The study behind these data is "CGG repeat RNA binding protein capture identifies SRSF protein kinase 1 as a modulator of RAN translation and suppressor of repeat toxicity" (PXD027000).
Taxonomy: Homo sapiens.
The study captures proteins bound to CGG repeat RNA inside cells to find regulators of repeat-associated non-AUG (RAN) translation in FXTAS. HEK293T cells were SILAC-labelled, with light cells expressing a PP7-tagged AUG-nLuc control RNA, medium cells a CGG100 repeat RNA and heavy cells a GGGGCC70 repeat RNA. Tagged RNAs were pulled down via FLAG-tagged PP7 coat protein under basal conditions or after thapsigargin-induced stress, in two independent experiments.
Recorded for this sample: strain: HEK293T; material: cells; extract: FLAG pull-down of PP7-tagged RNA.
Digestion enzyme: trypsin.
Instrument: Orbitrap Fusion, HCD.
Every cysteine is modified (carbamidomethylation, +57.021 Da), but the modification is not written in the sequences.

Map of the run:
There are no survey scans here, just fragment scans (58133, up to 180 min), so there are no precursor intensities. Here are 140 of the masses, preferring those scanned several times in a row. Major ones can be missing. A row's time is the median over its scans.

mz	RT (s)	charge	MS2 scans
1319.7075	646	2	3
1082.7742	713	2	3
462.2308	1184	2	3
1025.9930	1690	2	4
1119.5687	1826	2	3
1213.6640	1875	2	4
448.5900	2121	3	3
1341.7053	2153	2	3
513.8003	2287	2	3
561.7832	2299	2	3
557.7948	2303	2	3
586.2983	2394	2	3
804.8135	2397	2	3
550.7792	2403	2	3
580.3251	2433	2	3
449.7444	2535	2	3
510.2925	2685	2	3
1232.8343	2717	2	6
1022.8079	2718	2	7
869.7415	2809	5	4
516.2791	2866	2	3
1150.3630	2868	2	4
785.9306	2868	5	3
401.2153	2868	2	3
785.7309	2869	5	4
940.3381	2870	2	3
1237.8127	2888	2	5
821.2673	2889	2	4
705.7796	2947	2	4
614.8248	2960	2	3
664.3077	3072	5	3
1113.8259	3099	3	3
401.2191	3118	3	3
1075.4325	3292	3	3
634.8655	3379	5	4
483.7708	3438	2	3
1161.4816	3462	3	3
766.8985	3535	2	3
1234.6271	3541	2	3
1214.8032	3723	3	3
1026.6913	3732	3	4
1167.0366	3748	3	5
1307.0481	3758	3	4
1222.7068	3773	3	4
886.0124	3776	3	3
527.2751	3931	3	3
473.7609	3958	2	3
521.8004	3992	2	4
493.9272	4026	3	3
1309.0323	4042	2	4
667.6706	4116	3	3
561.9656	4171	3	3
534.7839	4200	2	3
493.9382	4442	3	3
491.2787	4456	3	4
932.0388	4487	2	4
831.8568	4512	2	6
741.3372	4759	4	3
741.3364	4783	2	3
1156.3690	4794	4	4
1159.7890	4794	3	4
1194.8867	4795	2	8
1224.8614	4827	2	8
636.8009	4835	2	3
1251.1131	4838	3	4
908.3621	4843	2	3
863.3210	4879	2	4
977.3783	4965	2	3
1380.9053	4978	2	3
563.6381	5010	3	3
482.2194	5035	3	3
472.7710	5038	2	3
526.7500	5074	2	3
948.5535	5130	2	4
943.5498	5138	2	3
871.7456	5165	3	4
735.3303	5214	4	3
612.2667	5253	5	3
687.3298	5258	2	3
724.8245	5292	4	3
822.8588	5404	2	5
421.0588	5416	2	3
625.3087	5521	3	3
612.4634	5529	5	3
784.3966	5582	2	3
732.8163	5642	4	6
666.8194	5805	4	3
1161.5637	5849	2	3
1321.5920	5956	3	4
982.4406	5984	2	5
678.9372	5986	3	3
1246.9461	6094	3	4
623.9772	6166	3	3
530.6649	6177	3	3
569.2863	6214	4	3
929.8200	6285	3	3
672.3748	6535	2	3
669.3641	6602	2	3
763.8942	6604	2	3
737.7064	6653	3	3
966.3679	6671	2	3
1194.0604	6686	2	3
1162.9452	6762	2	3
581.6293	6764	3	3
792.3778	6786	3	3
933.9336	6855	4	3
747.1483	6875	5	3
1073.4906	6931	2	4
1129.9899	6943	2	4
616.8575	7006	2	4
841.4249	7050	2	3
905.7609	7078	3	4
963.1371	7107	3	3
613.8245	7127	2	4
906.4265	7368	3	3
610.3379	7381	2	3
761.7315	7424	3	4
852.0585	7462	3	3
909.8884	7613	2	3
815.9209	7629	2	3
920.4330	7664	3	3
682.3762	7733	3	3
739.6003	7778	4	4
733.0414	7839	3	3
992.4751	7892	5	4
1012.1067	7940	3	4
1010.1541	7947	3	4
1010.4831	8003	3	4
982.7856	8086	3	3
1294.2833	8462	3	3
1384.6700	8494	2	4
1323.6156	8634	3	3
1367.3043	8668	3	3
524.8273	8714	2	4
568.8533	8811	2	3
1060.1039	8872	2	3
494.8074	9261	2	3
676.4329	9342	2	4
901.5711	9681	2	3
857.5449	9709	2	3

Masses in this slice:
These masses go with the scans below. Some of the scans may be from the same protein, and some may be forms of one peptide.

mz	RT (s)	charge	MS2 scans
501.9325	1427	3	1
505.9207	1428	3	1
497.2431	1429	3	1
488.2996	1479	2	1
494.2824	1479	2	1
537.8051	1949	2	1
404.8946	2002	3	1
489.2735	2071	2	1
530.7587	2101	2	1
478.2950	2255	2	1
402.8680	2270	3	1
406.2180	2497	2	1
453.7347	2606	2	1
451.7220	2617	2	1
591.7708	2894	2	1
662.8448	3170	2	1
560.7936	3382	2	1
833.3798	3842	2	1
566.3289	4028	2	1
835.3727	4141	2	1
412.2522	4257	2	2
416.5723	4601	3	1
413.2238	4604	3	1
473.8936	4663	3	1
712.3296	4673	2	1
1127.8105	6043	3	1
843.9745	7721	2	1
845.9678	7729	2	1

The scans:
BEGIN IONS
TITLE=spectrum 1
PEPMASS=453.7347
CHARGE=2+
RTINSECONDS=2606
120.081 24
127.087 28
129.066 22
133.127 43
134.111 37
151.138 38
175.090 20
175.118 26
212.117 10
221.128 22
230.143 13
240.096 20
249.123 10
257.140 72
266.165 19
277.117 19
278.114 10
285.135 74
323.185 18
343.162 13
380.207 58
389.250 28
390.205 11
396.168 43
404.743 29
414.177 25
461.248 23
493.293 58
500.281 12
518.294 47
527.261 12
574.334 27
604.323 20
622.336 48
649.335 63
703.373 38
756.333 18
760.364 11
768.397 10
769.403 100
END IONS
Fragment matches:
* 120.081 = imm(F)
* 133.127 = y1-18
* 134.111 = y1-17
* 151.138 = y1
* 249.123 = int FE-28
* 257.140 = a2
* 266.165 = y2
* 277.117 = int FE
* 285.135 = b2
* 323.185 = y3
* 343.162 = int LGGD
* 380.207 = y4
* 390.205 = int FEL
* 396.168 = b3-18
* 414.177 = b3
* 493.293 = y5
* 527.261 = b4
* 604.323 = y6-18
* 622.336 = y6
* 756.333 = b7
* 769.403 = y7
Rank 1: HFELGGDK[Label:2H(4)]
Chance of being right: 99%
Not ruled out: n/a
Source protein: Large ribosomal subunit protein eL42 (RPL36A, P83881) (or a close relative)

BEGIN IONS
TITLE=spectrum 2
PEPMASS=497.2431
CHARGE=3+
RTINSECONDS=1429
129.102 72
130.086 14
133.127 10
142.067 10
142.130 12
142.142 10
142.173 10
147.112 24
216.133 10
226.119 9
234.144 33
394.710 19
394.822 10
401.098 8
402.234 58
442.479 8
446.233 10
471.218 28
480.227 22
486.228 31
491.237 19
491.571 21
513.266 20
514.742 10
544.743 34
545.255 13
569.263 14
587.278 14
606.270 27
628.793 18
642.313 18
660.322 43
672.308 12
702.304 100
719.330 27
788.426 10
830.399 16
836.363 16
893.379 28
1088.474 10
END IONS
Fragment matches:
* 129.102 = y1-18
* 130.086 = y1-17
* 147.112 = y1
* 216.133 = y2-18
* 234.144 = y2
* 394.710 = y7^2
* 402.234 = y4
* 471.218 = b8-18^2
* 480.227 = b8^2
* 486.228 = b4
* 491.237 = p-18^3
* 491.571 = p-17^3
* 513.266 = y5-18
* 544.743 = b9^2
* 569.263 = b5-18
* 587.278 = b5
* 628.793 = b11^2
* 642.313 = y6-18
* 660.322 = y6
* 672.308 = b12^2
* 702.304 = b6
* 788.426 = y7
* 830.399 = b7
* 1088.474 = b9
Rank 1: AREETDKEEPASK
Chance of being right: 99%
Not ruled out: n/a
Source protein: Lupus La protein (SSB, P05455)

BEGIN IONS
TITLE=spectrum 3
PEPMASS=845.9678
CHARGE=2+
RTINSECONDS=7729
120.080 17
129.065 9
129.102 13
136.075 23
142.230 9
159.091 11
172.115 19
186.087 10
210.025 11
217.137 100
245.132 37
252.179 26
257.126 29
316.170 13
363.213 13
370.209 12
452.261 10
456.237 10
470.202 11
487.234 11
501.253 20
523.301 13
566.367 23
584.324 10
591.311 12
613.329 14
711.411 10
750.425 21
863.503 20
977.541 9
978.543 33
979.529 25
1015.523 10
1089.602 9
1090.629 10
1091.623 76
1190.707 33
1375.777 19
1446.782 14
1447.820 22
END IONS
Fragment matches:
* 129.065 = int AG
* 186.087 = int GQ
* 217.137 = a2
* 245.132 = b2
* 252.179 = y2
* 257.126 = int AGQ
* 316.170 = b3
* 363.213 = y3-18
* 370.209 = int IAGQ
* 452.261 = y4
* 501.253 = b5
* 523.301 = y5
* 750.425 = y7
* 863.503 = y8
* 978.543 = y9
* 1091.623 = y10
* 1190.707 = y11
* 1375.777 = y13
* 1446.782 = y14
Rank 1: MIAGQVLDINLAAEPK[Label:13C(6)15N(2)]
Chance of being right: 99%
Not ruled out: n/a
Source protein: Heterogeneous nuclear ribonucleoproteins C1/C2 (HNRNPC, P07910)

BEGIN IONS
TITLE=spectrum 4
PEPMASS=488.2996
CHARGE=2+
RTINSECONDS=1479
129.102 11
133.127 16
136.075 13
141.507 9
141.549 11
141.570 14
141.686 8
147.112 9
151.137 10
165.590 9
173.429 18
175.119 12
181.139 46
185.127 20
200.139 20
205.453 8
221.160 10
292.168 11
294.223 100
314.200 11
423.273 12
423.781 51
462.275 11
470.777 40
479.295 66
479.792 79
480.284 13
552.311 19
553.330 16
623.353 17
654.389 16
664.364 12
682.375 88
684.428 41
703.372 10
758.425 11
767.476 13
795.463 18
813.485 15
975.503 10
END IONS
Fragment matches:
* 181.139 = y1
* 292.168 = b2
* 294.223 = y2
* 423.273 = y3
* 423.781 = y6^2
* 479.295 = p-18^2
* 479.792 = p-17^2
* 552.311 = y4
* 553.330 = b4
* 664.364 = b5-18
* 682.375 = b5
* 684.428 = y5
* 795.463 = b6
Rank 1: ER[Label:13C(6)]K[Label:2H(4)]EELR[Label:13C(6)]
Chance of being right: 99%
Not ruled out: n/a
Source protein: U1 small nuclear ribonucleoprotein 70 kDa (SNRNP70, P08621) (or a close relative)

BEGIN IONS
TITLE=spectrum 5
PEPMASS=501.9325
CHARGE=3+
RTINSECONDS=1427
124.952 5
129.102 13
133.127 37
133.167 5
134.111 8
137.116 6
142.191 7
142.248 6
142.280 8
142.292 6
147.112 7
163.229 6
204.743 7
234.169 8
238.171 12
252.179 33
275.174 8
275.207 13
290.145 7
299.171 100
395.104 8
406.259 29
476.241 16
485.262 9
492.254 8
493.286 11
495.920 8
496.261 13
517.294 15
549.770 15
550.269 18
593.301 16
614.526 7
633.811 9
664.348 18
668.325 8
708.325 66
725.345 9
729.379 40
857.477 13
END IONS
Fragment matches:
* 133.127 = y1-18
* 134.111 = y1-17
* 234.169 = b2
* 238.171 = y2
* 406.259 = y4
* 476.241 = b8-18^2
* 492.254 = b4
* 496.261 = p-17^3
* 517.294 = y5-18
* 549.770 = b9^2
* 550.269 = b9^2 13C
* 593.301 = b5
* 633.811 = b11^2
* 664.348 = y6
* 668.325 = b12-18^2
* 708.325 = b6
Rank 1: AR[Label:13C(6)]EETDK[Label:2H(4)]EEPASK[Label:2H(4)]
Chance of being right: 99%
Not ruled out: n/a
Source protein: Lupus La protein (SSB, P05455)

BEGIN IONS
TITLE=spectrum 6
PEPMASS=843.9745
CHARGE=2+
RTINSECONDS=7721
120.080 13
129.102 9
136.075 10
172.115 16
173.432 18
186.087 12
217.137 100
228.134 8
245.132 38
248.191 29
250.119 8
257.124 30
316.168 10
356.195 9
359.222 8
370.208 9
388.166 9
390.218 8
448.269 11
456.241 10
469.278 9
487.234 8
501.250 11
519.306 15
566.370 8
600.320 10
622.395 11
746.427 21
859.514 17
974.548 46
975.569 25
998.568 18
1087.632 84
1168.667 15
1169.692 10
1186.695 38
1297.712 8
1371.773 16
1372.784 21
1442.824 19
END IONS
Compared with scan 3, this peptide measures about 3.99 Da lighter. Shared peaks include scan 3's b2, b3 and b5. Shifted by that mass: that scan's y2 to 248.191, y4 to 448.269, y5 to 519.306, y7 to 746.427, y8 to 859.514.
Fragment matches:
* 186.087 = int GQ
* 217.137 = a2
* 228.134 = int QV
* 245.132 = b2
* 248.191 = y2
* 257.124 = int AGQ
* 316.168 = b3
* 356.195 = int AGQV
* 359.222 = y3-18
* 370.208 = int IAGQ
* 448.269 = y4
* 501.250 = b5
* 519.306 = y5
* 600.320 = b6
* 746.427 = y7
* 859.514 = y8
* 974.548 = y9
* 1087.632 = y10
* 1168.667 = y11-18
* 1169.692 = y11-17
* 1186.695 = y11
* 1297.712 = y12-17
* 1371.773 = y13
* 1372.784 = y13 13C
* 1442.824 = y14
Rank 1: MIAGQVLDINLAAEPK[Label:2H(4)]
Chance of being right: 99%
Not ruled out: n/a
Source protein: Heterogeneous nuclear ribonucleoproteins C1/C2 (HNRNPC, P07910)

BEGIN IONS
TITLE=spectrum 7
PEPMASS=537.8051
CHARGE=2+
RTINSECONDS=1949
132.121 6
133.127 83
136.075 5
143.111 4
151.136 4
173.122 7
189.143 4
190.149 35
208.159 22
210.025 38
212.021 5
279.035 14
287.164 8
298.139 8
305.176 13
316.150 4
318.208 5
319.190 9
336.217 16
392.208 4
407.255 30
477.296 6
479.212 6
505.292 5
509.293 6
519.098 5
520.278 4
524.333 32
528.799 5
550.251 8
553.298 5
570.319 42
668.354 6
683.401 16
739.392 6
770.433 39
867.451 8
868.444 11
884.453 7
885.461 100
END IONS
Fragment matches:
* 133.127 = y1-18
* 136.075 = imm(Y)
* 151.136 = y1
* 173.122 = b2-17
* 190.149 = b2
* 208.159 = y2
* 287.164 = b3-18
* 298.139 = int DSL-18
* 305.176 = b3
* 316.150 = int DSL
* 318.208 = y3-18
* 319.190 = y3-17
* 336.217 = y3
* 392.208 = b4
* 407.255 = y4
* 477.296 = a5
* 479.212 = int DSLY
* 505.292 = b5
* 509.293 = y9^2
* 528.799 = p-18^2
* 570.319 = y5
* 668.354 = b6
* 683.401 = y6
* 739.392 = b7
* 770.433 = y7
* 867.451 = b8
* 885.461 = y8
Rank 1: GK[Label:2H(4)]DSLYAQGK[Label:2H(4)]
Chance of being right: 99%
Not ruled out: n/a
Source protein: Large ribosomal subunit protein eL42 (RPL36A, P83881)

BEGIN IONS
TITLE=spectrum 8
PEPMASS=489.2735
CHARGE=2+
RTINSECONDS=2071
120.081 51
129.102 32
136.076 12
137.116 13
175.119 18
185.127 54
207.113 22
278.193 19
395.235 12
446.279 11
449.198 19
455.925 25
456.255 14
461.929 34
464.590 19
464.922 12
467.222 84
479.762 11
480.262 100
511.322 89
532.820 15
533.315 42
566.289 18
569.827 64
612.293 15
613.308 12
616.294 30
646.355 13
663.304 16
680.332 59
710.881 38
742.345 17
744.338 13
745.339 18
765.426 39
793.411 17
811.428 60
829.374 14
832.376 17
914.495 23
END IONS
Fragment matches:
* 185.127 = y1
* 207.113 = b2-17
* 467.222 = b5
* 480.262 = p-18^2
* 511.322 = y4
* 566.289 = b6
* 663.304 = b7-17
* 680.332 = b7
* 765.426 = a8
* 793.411 = b8
* 811.428 = y8
Rank 1: R[Label:13C(6)15N(4)]GGADVNIR[Label:13C(6)15N(4)]
Chance of being right: 99%
Not ruled out: n/a
Source protein: U1 small nuclear ribonucleoprotein 70 kDa (SNRNP70, P08621)

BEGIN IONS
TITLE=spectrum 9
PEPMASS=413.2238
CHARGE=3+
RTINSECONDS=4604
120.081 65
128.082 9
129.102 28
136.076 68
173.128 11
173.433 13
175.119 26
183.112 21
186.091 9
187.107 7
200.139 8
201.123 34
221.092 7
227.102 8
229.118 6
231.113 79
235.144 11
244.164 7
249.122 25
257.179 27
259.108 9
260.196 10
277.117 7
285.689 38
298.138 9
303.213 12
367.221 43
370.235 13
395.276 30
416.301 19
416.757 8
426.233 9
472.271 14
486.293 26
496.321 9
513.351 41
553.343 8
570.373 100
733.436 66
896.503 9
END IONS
Fragment matches:
* 120.081 = imm(F)
* 136.076 = imm(Y)
* 175.119 = y1
* 200.139 = y3-17^2
* 201.123 = int EV-28
* 221.092 = int YG
* 229.118 = int EV
* 249.122 = a2
* 257.179 = y4^2
* 259.108 = b2-18
* 277.117 = b2
* 285.689 = y5^2
* 303.213 = y2
* 367.221 = y6^2
* 416.301 = y3
* 416.757 = y7^2
* 472.271 = y8-18^2
* 496.321 = y4-17
* 513.351 = y4
* 553.343 = y5-17
* 570.373 = y5
* 733.436 = y6
Rank 1: EFEVYGPIKR
Chance of being right: 99%
Not ruled out: n/a
Source protein: U1 small nuclear ribonucleoprotein 70 kDa (SNRNP70, P08621)

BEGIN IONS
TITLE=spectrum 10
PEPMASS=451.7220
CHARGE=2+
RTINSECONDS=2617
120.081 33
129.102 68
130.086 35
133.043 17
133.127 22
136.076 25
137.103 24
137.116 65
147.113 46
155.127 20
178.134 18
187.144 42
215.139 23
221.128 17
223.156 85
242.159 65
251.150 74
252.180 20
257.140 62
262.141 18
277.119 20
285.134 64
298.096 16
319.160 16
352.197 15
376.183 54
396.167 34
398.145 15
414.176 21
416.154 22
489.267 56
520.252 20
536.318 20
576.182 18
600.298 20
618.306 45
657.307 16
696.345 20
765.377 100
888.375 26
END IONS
Compared with scan 1, the neutral mass is about 4.03 Da lighter. Recurring here: scan 1's b2 and b3. Moved by the same mass: scan 1's y1 to 147.113, y2 to 262.141, y3 to 319.160, y4 to 376.183, y5 to 489.267.
Fragment matches:
* 120.081 = imm(F)
* 129.102 = y1-18
* 130.086 = y1-17
* 147.113 = y1
* 257.140 = a2
* 262.141 = y2
* 277.119 = int FE
* 285.134 = b2
* 319.160 = y3
* 376.183 = y4
* 396.167 = b3-18
* 414.176 = b3
* 489.267 = y5
* 600.298 = y6-18
* 618.306 = y6
* 765.377 = y7
Rank 1: HFELGGDK
Chance of being right: 99%
Not ruled out: n/a
Source protein: Large ribosomal subunit protein eL42 (RPL36A, P83881) (or a close relative)

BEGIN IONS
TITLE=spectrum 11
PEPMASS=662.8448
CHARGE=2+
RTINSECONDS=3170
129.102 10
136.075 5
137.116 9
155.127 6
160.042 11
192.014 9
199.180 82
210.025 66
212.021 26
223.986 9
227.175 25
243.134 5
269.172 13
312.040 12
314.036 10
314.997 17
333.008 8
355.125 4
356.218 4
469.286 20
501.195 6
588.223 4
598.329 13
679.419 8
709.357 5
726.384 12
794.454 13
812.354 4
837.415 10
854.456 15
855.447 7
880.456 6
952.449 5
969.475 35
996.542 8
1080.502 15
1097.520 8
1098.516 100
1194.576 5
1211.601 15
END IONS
Fragment matches:
* 137.116 = y1-18
* 155.127 = y1
* 199.180 = a2
* 227.175 = b2
* 243.134 = int IE
* 269.172 = y2
* 356.218 = b3
* 469.286 = y4
* 501.195 = int EDQQ
* 598.329 = y5
* 709.357 = b6-18
* 726.384 = y6
* 837.415 = y7-17
* 952.449 = y8-17
* 969.475 = y8
* 1080.502 = y9-18
* 1098.516 = y9
* 1194.576 = y10-17
* 1211.601 = y10
Rank 1: IIEDQQESLNK[Label:13C(6)15N(2)]
Chance of being right: 99%
Not ruled out: n/a
Source protein: Lupus La protein (SSB, P05455)

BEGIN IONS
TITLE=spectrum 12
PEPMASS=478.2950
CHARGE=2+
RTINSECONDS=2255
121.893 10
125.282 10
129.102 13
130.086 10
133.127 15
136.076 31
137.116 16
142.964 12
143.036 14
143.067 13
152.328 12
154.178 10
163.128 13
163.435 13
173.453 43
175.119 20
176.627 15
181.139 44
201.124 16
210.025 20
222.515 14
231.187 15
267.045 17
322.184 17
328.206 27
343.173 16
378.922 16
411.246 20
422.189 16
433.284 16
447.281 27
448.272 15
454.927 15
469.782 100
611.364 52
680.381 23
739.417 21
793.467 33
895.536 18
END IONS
Fragment matches:
* 163.128 = y1-18
* 181.139 = y1
* 322.184 = y3-17
* 447.281 = b5
* 469.782 = p-17^2
* 680.381 = y8
* 793.467 = y9
Rank 1: R[Label:13C(6)]LGGGLGGTR[Label:13C(6)]
Chance of being right: 65%
Not ruled out: n/a
Source protein: U1 small nuclear ribonucleoprotein 70 kDa (SNRNP70, P08621), if the peptide is right

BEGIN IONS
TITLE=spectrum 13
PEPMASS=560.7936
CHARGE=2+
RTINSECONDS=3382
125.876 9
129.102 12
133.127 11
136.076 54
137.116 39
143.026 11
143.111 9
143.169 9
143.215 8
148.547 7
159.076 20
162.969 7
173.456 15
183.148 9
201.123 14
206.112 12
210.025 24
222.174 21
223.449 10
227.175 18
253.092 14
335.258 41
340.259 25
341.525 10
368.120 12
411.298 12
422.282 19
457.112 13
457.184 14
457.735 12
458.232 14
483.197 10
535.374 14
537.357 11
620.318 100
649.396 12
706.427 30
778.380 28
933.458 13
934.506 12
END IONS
Fragment matches:
* 159.076 = a2
* 422.282 = y3
* 535.374 = y4
* 649.396 = y5
* 706.427 = y6
* 934.506 = y8
Rank 1: DANNGNLQLR[Label:13C(6)]
Chance of being right: 85%
Not ruled out: n/a
Source protein: Lupus La protein (SSB, P05455)

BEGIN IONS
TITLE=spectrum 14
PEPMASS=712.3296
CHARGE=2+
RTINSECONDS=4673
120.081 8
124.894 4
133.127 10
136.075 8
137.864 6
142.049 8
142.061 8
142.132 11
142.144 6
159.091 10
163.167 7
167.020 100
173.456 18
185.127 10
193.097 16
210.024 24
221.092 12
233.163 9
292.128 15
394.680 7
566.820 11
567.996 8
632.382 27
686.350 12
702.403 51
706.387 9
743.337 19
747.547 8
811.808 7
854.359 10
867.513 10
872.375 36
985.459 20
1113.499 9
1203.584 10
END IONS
Fragment matches:
* 120.081 = imm(F)
* 136.075 = imm(Y)
* 185.127 = y1
* 193.097 = a2
* 221.092 = b2
* 292.128 = b3
* 743.337 = y5
* 854.359 = y6-18
* 872.375 = y6
* 985.459 = y7
Rank 1: GYAFIEYEHER[Label:13C(6)15N(4)]
Chance of being right: 99%
Not ruled out: n/a
Source protein: U1 small nuclear ribonucleoprotein 70 kDa (SNRNP70, P08621)

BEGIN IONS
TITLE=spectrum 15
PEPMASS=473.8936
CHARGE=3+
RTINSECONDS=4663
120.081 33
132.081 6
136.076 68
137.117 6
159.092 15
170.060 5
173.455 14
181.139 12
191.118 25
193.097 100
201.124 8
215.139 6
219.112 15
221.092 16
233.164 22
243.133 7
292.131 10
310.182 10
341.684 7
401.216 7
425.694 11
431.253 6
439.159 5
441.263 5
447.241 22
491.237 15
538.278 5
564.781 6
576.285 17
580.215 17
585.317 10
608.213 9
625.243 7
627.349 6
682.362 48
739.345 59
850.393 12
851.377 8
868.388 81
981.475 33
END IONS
Against scan 14, this peptide measures about 3.99 Da lighter. Recurring here: scan 14's b2 and b3. Shifted by that mass: scan 14's y1 to 181.139, y5 to 739.345, y6 to 868.388, y7 to 981.475.
Fragment matches:
* 120.081 = imm(F)
* 136.076 = imm(Y)
* 181.139 = y1
* 191.118 = int AF-28
* 193.097 = a2
* 215.139 = int IE-28
* 219.112 = int AF
* 221.092 = b2
* 243.133 = int IE
* 292.131 = b3
* 310.182 = y2
* 425.694 = y6-18^2
* 447.241 = y3
* 491.237 = y7^2
* 564.781 = y8^2
* 576.285 = y4
* 739.345 = y5
* 868.388 = y6
* 981.475 = y7
Rank 1: GYAFIEYEHER[Label:13C(6)]
Chance of being right: 99%
Not ruled out: n/a
Source protein: U1 small nuclear ribonucleoprotein 70 kDa (SNRNP70, P08621)

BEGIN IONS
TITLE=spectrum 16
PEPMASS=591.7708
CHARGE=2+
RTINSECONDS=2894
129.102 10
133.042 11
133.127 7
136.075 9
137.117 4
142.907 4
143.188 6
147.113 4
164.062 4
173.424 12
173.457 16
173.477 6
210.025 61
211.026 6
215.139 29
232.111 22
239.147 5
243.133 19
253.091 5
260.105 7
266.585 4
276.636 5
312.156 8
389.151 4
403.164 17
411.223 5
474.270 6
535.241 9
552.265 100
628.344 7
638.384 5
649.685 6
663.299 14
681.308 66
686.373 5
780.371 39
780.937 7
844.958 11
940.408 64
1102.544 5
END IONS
Fragment matches:
* 133.042 = imm(C(cam))
* 215.139 = a2
* 232.111 = int CV-28
* 243.133 = b2
* 260.105 = int CV
* 276.636 = y4^2
* 389.151 = int ECV
* 403.164 = b3
* 535.241 = y4-17
* 552.265 = y4
* 663.299 = y5-18
* 681.308 = y5
* 780.371 = y6
* 940.408 = y7
Rank 1: LECVEPNCR[Label:13C(6)]
Chance of being right: 99%
Not ruled out: n/a
Source protein: Large ribosomal subunit protein eL42 (RPL36A, P83881) (or a close relative)

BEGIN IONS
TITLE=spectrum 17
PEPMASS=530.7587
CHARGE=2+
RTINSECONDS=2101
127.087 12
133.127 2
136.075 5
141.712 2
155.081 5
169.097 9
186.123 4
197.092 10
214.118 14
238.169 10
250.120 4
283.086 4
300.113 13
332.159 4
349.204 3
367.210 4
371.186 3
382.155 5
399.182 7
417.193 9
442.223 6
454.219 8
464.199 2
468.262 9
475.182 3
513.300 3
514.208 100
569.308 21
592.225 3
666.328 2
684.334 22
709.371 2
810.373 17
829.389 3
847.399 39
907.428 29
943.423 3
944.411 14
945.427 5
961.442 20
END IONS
Fragment matches:
* 133.127 = y1-18
* 136.075 = imm(Y)
* 186.123 = a2
* 197.092 = b2-17
* 214.118 = b2
* 238.169 = y2
* 349.204 = y3-18
* 367.210 = y3
* 468.262 = y4
* 475.182 = b4-17
* 569.308 = y5
* 666.328 = y6-18
* 684.334 = y6
* 829.389 = y7-18
* 847.399 = y7
* 943.423 = y8-18
* 944.411 = y8-17
* 961.442 = y8
Rank 1: VNYDTTESK[Label:2H(4)]
Chance of being right: 99%
Not ruled out: n/a
Source protein: U1 small nuclear ribonucleoprotein 70 kDa (SNRNP70, P08621)

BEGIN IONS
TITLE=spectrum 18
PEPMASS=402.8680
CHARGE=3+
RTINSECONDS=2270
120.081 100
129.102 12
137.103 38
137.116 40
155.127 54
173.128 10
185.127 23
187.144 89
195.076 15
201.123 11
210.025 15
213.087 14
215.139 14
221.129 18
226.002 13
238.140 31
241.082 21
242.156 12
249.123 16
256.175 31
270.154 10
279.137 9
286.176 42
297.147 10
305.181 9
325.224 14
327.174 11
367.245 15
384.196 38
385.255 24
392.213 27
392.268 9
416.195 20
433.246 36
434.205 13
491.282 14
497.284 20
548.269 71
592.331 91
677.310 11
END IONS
Fragment matches:
* 120.081 = imm(F)
* 137.116 = y1-18
* 155.127 = y1
* 270.154 = y2
* 279.137 = b2-18
* 297.147 = b2
* 327.174 = y3
* 384.196 = y4
* 416.195 = b3-18
* 434.205 = b3
* 497.284 = y5
Rank 1: CK[Label:13C(6)15N(2)]HFELGGDK[Label:13C(6)15N(2)]
Chance of being right: 99%
Not ruled out: n/a
Source protein: Large ribosomal subunit protein eL42 (RPL36A, P83881) (or a close relative)

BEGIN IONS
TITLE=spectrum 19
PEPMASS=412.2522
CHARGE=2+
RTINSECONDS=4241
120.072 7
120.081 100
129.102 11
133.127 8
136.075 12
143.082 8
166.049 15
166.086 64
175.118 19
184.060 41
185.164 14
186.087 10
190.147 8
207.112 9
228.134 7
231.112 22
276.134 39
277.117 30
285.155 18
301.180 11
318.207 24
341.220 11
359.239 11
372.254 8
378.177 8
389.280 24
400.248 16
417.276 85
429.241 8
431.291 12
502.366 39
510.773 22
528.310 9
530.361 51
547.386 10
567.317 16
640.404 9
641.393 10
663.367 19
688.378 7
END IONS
Fragment matches:
* 120.081 = imm(F)
* 166.086 = y1
* 186.087 = int GQ
* 190.147 = b2
* 228.134 = int QV
* 276.134 = y2-18
* 277.117 = y2-17
* 285.155 = int GQV
* 301.180 = b3-17
* 318.207 = b3
* 341.220 = int QVI
* 389.280 = a4
* 400.248 = b4-17
* 417.276 = b4
* 502.366 = a5
* 530.361 = b5
* 640.404 = b6-18
* 641.393 = b6-17
Rank 1: K[Label:2H(4)]GQVIQF
Chance of being right: 99%
Not ruled out: n/a
Source protein: Large ribosomal subunit protein eL42 (RPL36A, P83881) (or a close relative)

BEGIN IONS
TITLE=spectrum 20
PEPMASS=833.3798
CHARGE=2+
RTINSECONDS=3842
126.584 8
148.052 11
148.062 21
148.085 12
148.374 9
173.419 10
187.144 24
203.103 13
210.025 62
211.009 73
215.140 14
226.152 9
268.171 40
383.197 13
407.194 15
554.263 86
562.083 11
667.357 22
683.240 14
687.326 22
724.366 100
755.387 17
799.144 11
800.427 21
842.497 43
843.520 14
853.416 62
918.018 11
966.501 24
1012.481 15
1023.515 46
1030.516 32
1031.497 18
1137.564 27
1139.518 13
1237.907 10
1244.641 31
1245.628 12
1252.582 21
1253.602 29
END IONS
Fragment matches:
* 268.171 = y2
* 383.197 = y3
* 554.263 = y5
* 667.357 = y6
* 683.240 = b9-17
* 724.366 = y7
* 853.416 = y8
* 966.501 = y9
* 1023.515 = y10
* 1137.564 = y11
* 1252.582 = y12
Rank 1: GGGGGQDNGLEGLGNDSR[Label:13C(6)]
Chance of being right: 99%
Not ruled out: n/a
Source protein: U1 small nuclear ribonucleoprotein 70 kDa (SNRNP70, P08621)

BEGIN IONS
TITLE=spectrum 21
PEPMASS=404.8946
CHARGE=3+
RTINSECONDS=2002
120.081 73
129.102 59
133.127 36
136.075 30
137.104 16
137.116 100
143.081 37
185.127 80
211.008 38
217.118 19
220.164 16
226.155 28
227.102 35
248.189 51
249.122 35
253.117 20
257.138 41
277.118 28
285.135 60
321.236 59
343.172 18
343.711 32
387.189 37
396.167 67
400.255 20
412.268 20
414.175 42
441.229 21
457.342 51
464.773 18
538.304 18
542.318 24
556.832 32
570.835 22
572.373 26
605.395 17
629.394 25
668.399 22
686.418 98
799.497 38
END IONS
Against scan 10, the neutral mass is about 310.23 Da heavier. Recurring here: scan 10's b2 and b3. Shifted by that mass: that scan's y1 to 457.342 (y3 here), y2 to 572.373 (y4 here), y3 to 629.394 (y5 here), y4 to 686.418 (y6 here), y5 to 799.497 (y7 here).
Fragment matches:
* 120.081 = imm(F)
* 185.127 = y1
* 249.122 = int FE-28
* 257.138 = a2
* 277.118 = int FE
* 285.135 = b2
* 321.236 = y2
* 343.711 = y6^2
* 396.167 = b3-18
* 400.255 = y7^2
* 414.175 = b3
* 457.342 = y3
* 464.773 = y8^2
* 538.304 = y9^2
* 572.373 = y4
* 629.394 = y5
* 668.399 = y6-18
* 686.418 = y6
* 799.497 = y7
Rank 1: HFELGGDK[Label:13C(6)15N(2)]K[Label:13C(6)15N(2)]R[Label:13C(6)15N(4)]
Chance of being right: 99%
Not ruled out: n/a
Source protein: Large ribosomal subunit protein eL42 (RPL36A, P83881) (or a close relative)

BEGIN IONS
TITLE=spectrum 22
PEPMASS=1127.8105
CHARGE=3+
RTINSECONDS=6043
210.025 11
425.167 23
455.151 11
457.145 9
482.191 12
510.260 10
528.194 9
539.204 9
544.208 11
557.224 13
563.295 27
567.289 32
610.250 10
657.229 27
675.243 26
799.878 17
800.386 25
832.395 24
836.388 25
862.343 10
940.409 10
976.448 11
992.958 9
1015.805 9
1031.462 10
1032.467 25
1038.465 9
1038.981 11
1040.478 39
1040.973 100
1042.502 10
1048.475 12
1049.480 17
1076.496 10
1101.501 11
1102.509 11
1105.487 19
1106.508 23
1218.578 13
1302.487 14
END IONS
Fragment matches:
* 425.167 = int PPDD
* 457.145 = b6-18
* 482.191 = int PPDDG
* 510.260 = y4
* 528.194 = b7-18
* 557.224 = int PSEAGD
* 567.289 = y5
* 657.229 = b8-18
* 675.243 = b8
* 799.878 = y16^2
* 800.386 = y16^2 13C
* 836.388 = y8
* 1031.462 = y21-18^2
* 1040.478 = y21^2
* 1048.475 = y10
* 1105.487 = y11
* 1218.578 = y12
* 1302.487 = b15
Rank 1: GGGGDMAEPSEAGDAPPDDGPPGELGPDGPDGPEEK[Label:13C(6)15N(2)]
Chance of being right: 90%
Not ruled out: n/a
Source protein: U1 small nuclear ribonucleoprotein 70 kDa (SNRNP70, P08621)

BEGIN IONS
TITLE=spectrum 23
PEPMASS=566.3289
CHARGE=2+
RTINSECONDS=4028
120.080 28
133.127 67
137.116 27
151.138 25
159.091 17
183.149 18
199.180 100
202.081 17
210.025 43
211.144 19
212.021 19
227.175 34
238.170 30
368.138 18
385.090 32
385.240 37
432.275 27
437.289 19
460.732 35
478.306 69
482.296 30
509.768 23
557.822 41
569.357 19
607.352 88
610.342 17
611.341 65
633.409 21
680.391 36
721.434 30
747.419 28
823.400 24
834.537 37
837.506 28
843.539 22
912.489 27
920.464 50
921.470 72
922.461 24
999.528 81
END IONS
Fragment matches:
* 120.080 = imm(F)
* 133.127 = y1-18
* 151.138 = y1
* 238.170 = y2
* 385.240 = y3
* 569.357 = y5
* 680.391 = y6-18
* 747.419 = b7
* 912.489 = y8
* 999.528 = y9
Rank 1: K[Label:2H(4)]SDVEAIFSK[Label:2H(4)]
Chance of being right: 99%
Not ruled out: n/a
Source protein: Heterogeneous nuclear ribonucleoproteins C1/C2 (HNRNPC, P07910) (or a close relative)

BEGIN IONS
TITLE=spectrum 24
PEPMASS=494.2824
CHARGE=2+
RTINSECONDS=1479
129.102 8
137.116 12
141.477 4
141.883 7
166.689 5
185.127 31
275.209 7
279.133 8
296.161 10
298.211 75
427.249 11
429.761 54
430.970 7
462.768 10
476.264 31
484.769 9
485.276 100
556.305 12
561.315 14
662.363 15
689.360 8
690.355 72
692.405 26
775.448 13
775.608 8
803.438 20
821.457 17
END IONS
Fragment matches:
* 185.127 = y1
* 279.133 = b2-17
* 296.161 = b2
* 298.211 = y2
* 429.761 = y6^2
* 485.276 = p-18^2
* 561.315 = b4
* 662.363 = a5
* 690.355 = b5
* 692.405 = y5
* 775.448 = a6
* 803.438 = b6
Rank 1: ER[Label:13C(6)15N(4)]K[Label:13C(6)15N(2)]EELR[Label:13C(6)15N(4)]
Chance of being right: 99%
Not ruled out: n/a
Source protein: U1 small nuclear ribonucleoprotein 70 kDa (SNRNP70, P08621) (or a close relative)

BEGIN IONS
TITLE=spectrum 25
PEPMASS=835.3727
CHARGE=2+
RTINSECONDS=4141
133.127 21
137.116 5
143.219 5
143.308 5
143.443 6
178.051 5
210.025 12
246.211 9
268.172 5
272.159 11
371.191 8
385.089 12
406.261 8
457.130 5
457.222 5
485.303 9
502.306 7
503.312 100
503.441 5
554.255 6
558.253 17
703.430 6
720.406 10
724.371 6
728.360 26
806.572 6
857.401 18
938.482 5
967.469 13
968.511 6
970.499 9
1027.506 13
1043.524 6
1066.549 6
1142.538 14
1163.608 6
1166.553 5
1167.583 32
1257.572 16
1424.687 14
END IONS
Relative to scan 20, the neutral mass is about 3.99 Da heavier. Moved by the same mass: that scan's y2 to 272.159, y5 to 558.253, y7 to 728.360, y8 to 857.401, y10 to 1027.506.
Fragment matches:
* 272.159 = y2
* 558.253 = y5
* 728.360 = y7
* 857.401 = y8
* 1027.506 = y10
Rank 1: GGGGGQDNGLEGLGNDSR[Label:13C(6)15N(4)]
Chance of being right: 90%
Not ruled out: n/a
Source protein: U1 small nuclear ribonucleoprotein 70 kDa (SNRNP70, P08621)

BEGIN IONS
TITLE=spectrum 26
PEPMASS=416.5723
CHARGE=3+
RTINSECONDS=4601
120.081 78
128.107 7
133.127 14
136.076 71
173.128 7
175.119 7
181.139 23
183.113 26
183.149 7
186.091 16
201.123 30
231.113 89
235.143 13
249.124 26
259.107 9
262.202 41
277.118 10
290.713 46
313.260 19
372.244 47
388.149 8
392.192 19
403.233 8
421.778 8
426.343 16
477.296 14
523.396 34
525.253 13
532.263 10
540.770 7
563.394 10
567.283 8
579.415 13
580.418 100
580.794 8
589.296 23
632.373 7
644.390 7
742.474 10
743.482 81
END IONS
Compared with scan 9, this peptide measures about 10.05 Da heavier. Recurring here: scan 9's b2. Moved by the same mass, divided by the ion's charge: scan 9's y2 to 313.260, y3 to 426.343, y4 to 523.396, y4^2 to 262.202, y5 to 580.418.
Fragment matches:
* 120.081 = imm(F)
* 136.076 = imm(Y)
* 181.139 = y1
* 249.124 = a2
* 259.107 = b2-18
* 262.202 = y4^2
* 277.118 = b2
* 290.713 = y5^2
* 313.260 = y2
* 372.244 = y6^2
* 388.149 = b3-18
* 421.778 = y7^2
* 426.343 = y3
* 477.296 = y8-18^2
* 523.396 = y4
* 563.394 = y5-17
* 580.418 = y5
* 743.482 = y6
Rank 1: EFEVYGPIK[Label:2H(4)]R[Label:13C(6)]
Chance of being right: 99%
Not ruled out: n/a
Source protein: U1 small nuclear ribonucleoprotein 70 kDa (SNRNP70, P08621)

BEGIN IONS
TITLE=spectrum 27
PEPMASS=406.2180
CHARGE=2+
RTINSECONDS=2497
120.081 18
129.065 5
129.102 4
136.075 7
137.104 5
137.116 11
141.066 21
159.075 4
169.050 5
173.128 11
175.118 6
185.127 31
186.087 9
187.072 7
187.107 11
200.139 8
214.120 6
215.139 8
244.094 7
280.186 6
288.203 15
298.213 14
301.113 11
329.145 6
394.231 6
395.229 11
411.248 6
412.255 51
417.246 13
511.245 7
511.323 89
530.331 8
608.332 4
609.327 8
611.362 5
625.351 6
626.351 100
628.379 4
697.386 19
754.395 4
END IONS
Relative to scan 8, this peptide measures about 166.11 Da lighter. Shared peaks include scan 8's y1 and y4. Moved by the same mass: scan 8's b5 to 301.113 (b4 here).
Fragment matches:
* 129.065 = int GA
* 159.075 = int AD-28
* 185.127 = y1
* 186.087 = b3
* 187.072 = int AD
* 214.120 = int VN
* 244.094 = int GAD
* 298.213 = y2
* 301.113 = b4
* 329.145 = int DVN
* 395.229 = y3-17
* 412.255 = y3
* 511.323 = y4
* 608.332 = y5-18
* 609.327 = y5-17
* 626.351 = y5
* 697.386 = y6
Rank 1: GGADVNIR[Label:13C(6)15N(4)]
Chance of being right: 99%
Not ruled out: n/a
Source protein: U1 small nuclear ribonucleoprotein 70 kDa (SNRNP70, P08621)

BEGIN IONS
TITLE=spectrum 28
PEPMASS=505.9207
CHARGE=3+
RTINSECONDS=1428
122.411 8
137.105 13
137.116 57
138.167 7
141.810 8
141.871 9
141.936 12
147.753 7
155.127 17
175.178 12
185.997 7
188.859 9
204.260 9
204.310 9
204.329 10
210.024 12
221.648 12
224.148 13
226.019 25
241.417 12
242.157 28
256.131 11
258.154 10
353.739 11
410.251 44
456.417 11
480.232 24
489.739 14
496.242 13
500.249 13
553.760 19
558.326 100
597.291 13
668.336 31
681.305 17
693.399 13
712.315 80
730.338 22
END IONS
Fragment matches:
* 137.116 = y1-18
* 155.127 = y1
* 224.148 = y2-18
* 242.157 = y2
* 256.131 = int PAS
* 410.251 = y4
* 480.232 = b8-18^2
* 496.242 = b4
* 500.249 = p-17^3
* 553.760 = b9^2
* 597.291 = b5
* 668.336 = y6
* 681.305 = b12^2
* 712.315 = b6
Rank 1: AR[Label:13C(6)15N(4)]EETDK[Label:13C(6)15N(2)]EEPASK[Label:13C(6)15N(2)]
Chance of being right: 99%
Not ruled out: n/a
Source protein: Lupus La protein (SSB, P05455)

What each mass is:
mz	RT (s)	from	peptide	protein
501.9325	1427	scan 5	AR[Label:13C(6)]EETDK[Label:2H(4)]EEPASK[Label:2H(4)]	SSB
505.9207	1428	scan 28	AR[Label:13C(6)15N(4)]EETDK[Label:13C(6)15N(2)]EEPASK[Label:13C(6)15N(2)]	SSB
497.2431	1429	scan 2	AREETDKEEPASK	SSB
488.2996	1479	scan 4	ER[Label:13C(6)]K[Label:2H(4)]EELR[Label:13C(6)]	SNRNP70 (or a close relative)
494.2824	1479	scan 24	ER[Label:13C(6)15N(4)]K[Label:13C(6)15N(2)]EELR[Label:13C(6)15N(4)]	SNRNP70 (or a close relative)
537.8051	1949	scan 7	GK[Label:2H(4)]DSLYAQGK[Label:2H(4)]	RPL36A
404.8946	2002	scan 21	HFELGGDK[Label:13C(6)15N(2)]K[Label:13C(6)15N(2)]R[Label:13C(6)15N(4)]	RPL36A (or a close relative)
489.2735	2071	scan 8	R[Label:13C(6)15N(4)]GGADVNIR[Label:13C(6)15N(4)]	SNRNP70
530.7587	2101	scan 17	VNYDTTESK[Label:2H(4)]	SNRNP70
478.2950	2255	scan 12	R[Label:13C(6)]LGGGLGGTR[Label:13C(6)] (uncertain)	SNRNP70, if the peptide is right
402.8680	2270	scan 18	CK[Label:13C(6)15N(2)]HFELGGDK[Label:13C(6)15N(2)]	RPL36A (or a close relative)
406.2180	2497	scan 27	GGADVNIR[Label:13C(6)15N(4)]	SNRNP70
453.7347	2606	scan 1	HFELGGDK[Label:2H(4)]	RPL36A (or a close relative)
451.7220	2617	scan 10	HFELGGDK	RPL36A (or a close relative)
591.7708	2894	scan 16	LECVEPNCR[Label:13C(6)]	RPL36A (or a close relative)
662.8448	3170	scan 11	IIEDQQESLNK[Label:13C(6)15N(2)]	SSB
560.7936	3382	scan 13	DANNGNLQLR[Label:13C(6)]	SSB
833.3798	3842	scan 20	GGGGGQDNGLEGLGNDSR[Label:13C(6)]	SNRNP70
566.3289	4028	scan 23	K[Label:2H(4)]SDVEAIFSK[Label:2H(4)]	HNRNPC (or a close relative)
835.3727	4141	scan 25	GGGGGQDNGLEGLGNDSR[Label:13C(6)15N(4)]	SNRNP70
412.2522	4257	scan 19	K[Label:2H(4)]GQVIQF	RPL36A (or a close relative)
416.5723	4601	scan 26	EFEVYGPIK[Label:2H(4)]R[Label:13C(6)]	SNRNP70
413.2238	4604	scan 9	EFEVYGPIKR	SNRNP70
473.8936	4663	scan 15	GYAFIEYEHER[Label:13C(6)]	SNRNP70
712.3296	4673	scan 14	GYAFIEYEHER[Label:13C(6)15N(4)]	SNRNP70
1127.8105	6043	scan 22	GGGGDMAEPSEAGDAPPDDGPPGELGPDGPDGPEEK[Label:13C(6)15N(2)]	SNRNP70
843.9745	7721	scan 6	MIAGQVLDINLAAEPK[Label:2H(4)]	HNRNPC
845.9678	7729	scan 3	MIAGQVLDINLAAEPK[Label:13C(6)15N(2)]	HNRNPC

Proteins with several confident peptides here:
- Scans 1, 7, 10, 16, 18, 19 and 21: 6 peptides of Large ribosomal subunit protein eL42 (RPL36A, P83881). These scans cover residues 29-38, 70-78 and 88-106 of its 106 residues. 5 of the peptides could also come from a close relative.
- Scans 2, 5, 11, 13 and 28: 3 peptides of Lupus La protein (SSB, P05455). These scans cover residues 288-297, 318-328 and 385-397 of its 408 residues.
- Scans 3, 6 and 23: 2 peptides of Heterogeneous nuclear ribonucleoproteins C1/C2 (HNRNPC, P07910). These scans cover residues 30-39 and 74-89 of its 306 residues. 1 of the peptides could also come from a close relative.
- Scans 4, 8, 9, 14, 15, 17, 20, 22, 24, 25, 26 and 27: 8 peptides of U1 small nuclear ribonucleoprotein 70 kDa (SNRNP70, P08621). These scans cover residues 110-118, 122-131, 145-155, 201-209, 304-346 and 394-411 of its 437 residues. 1 of the peptides could also come from a close relative. Scan 12 may belong here too.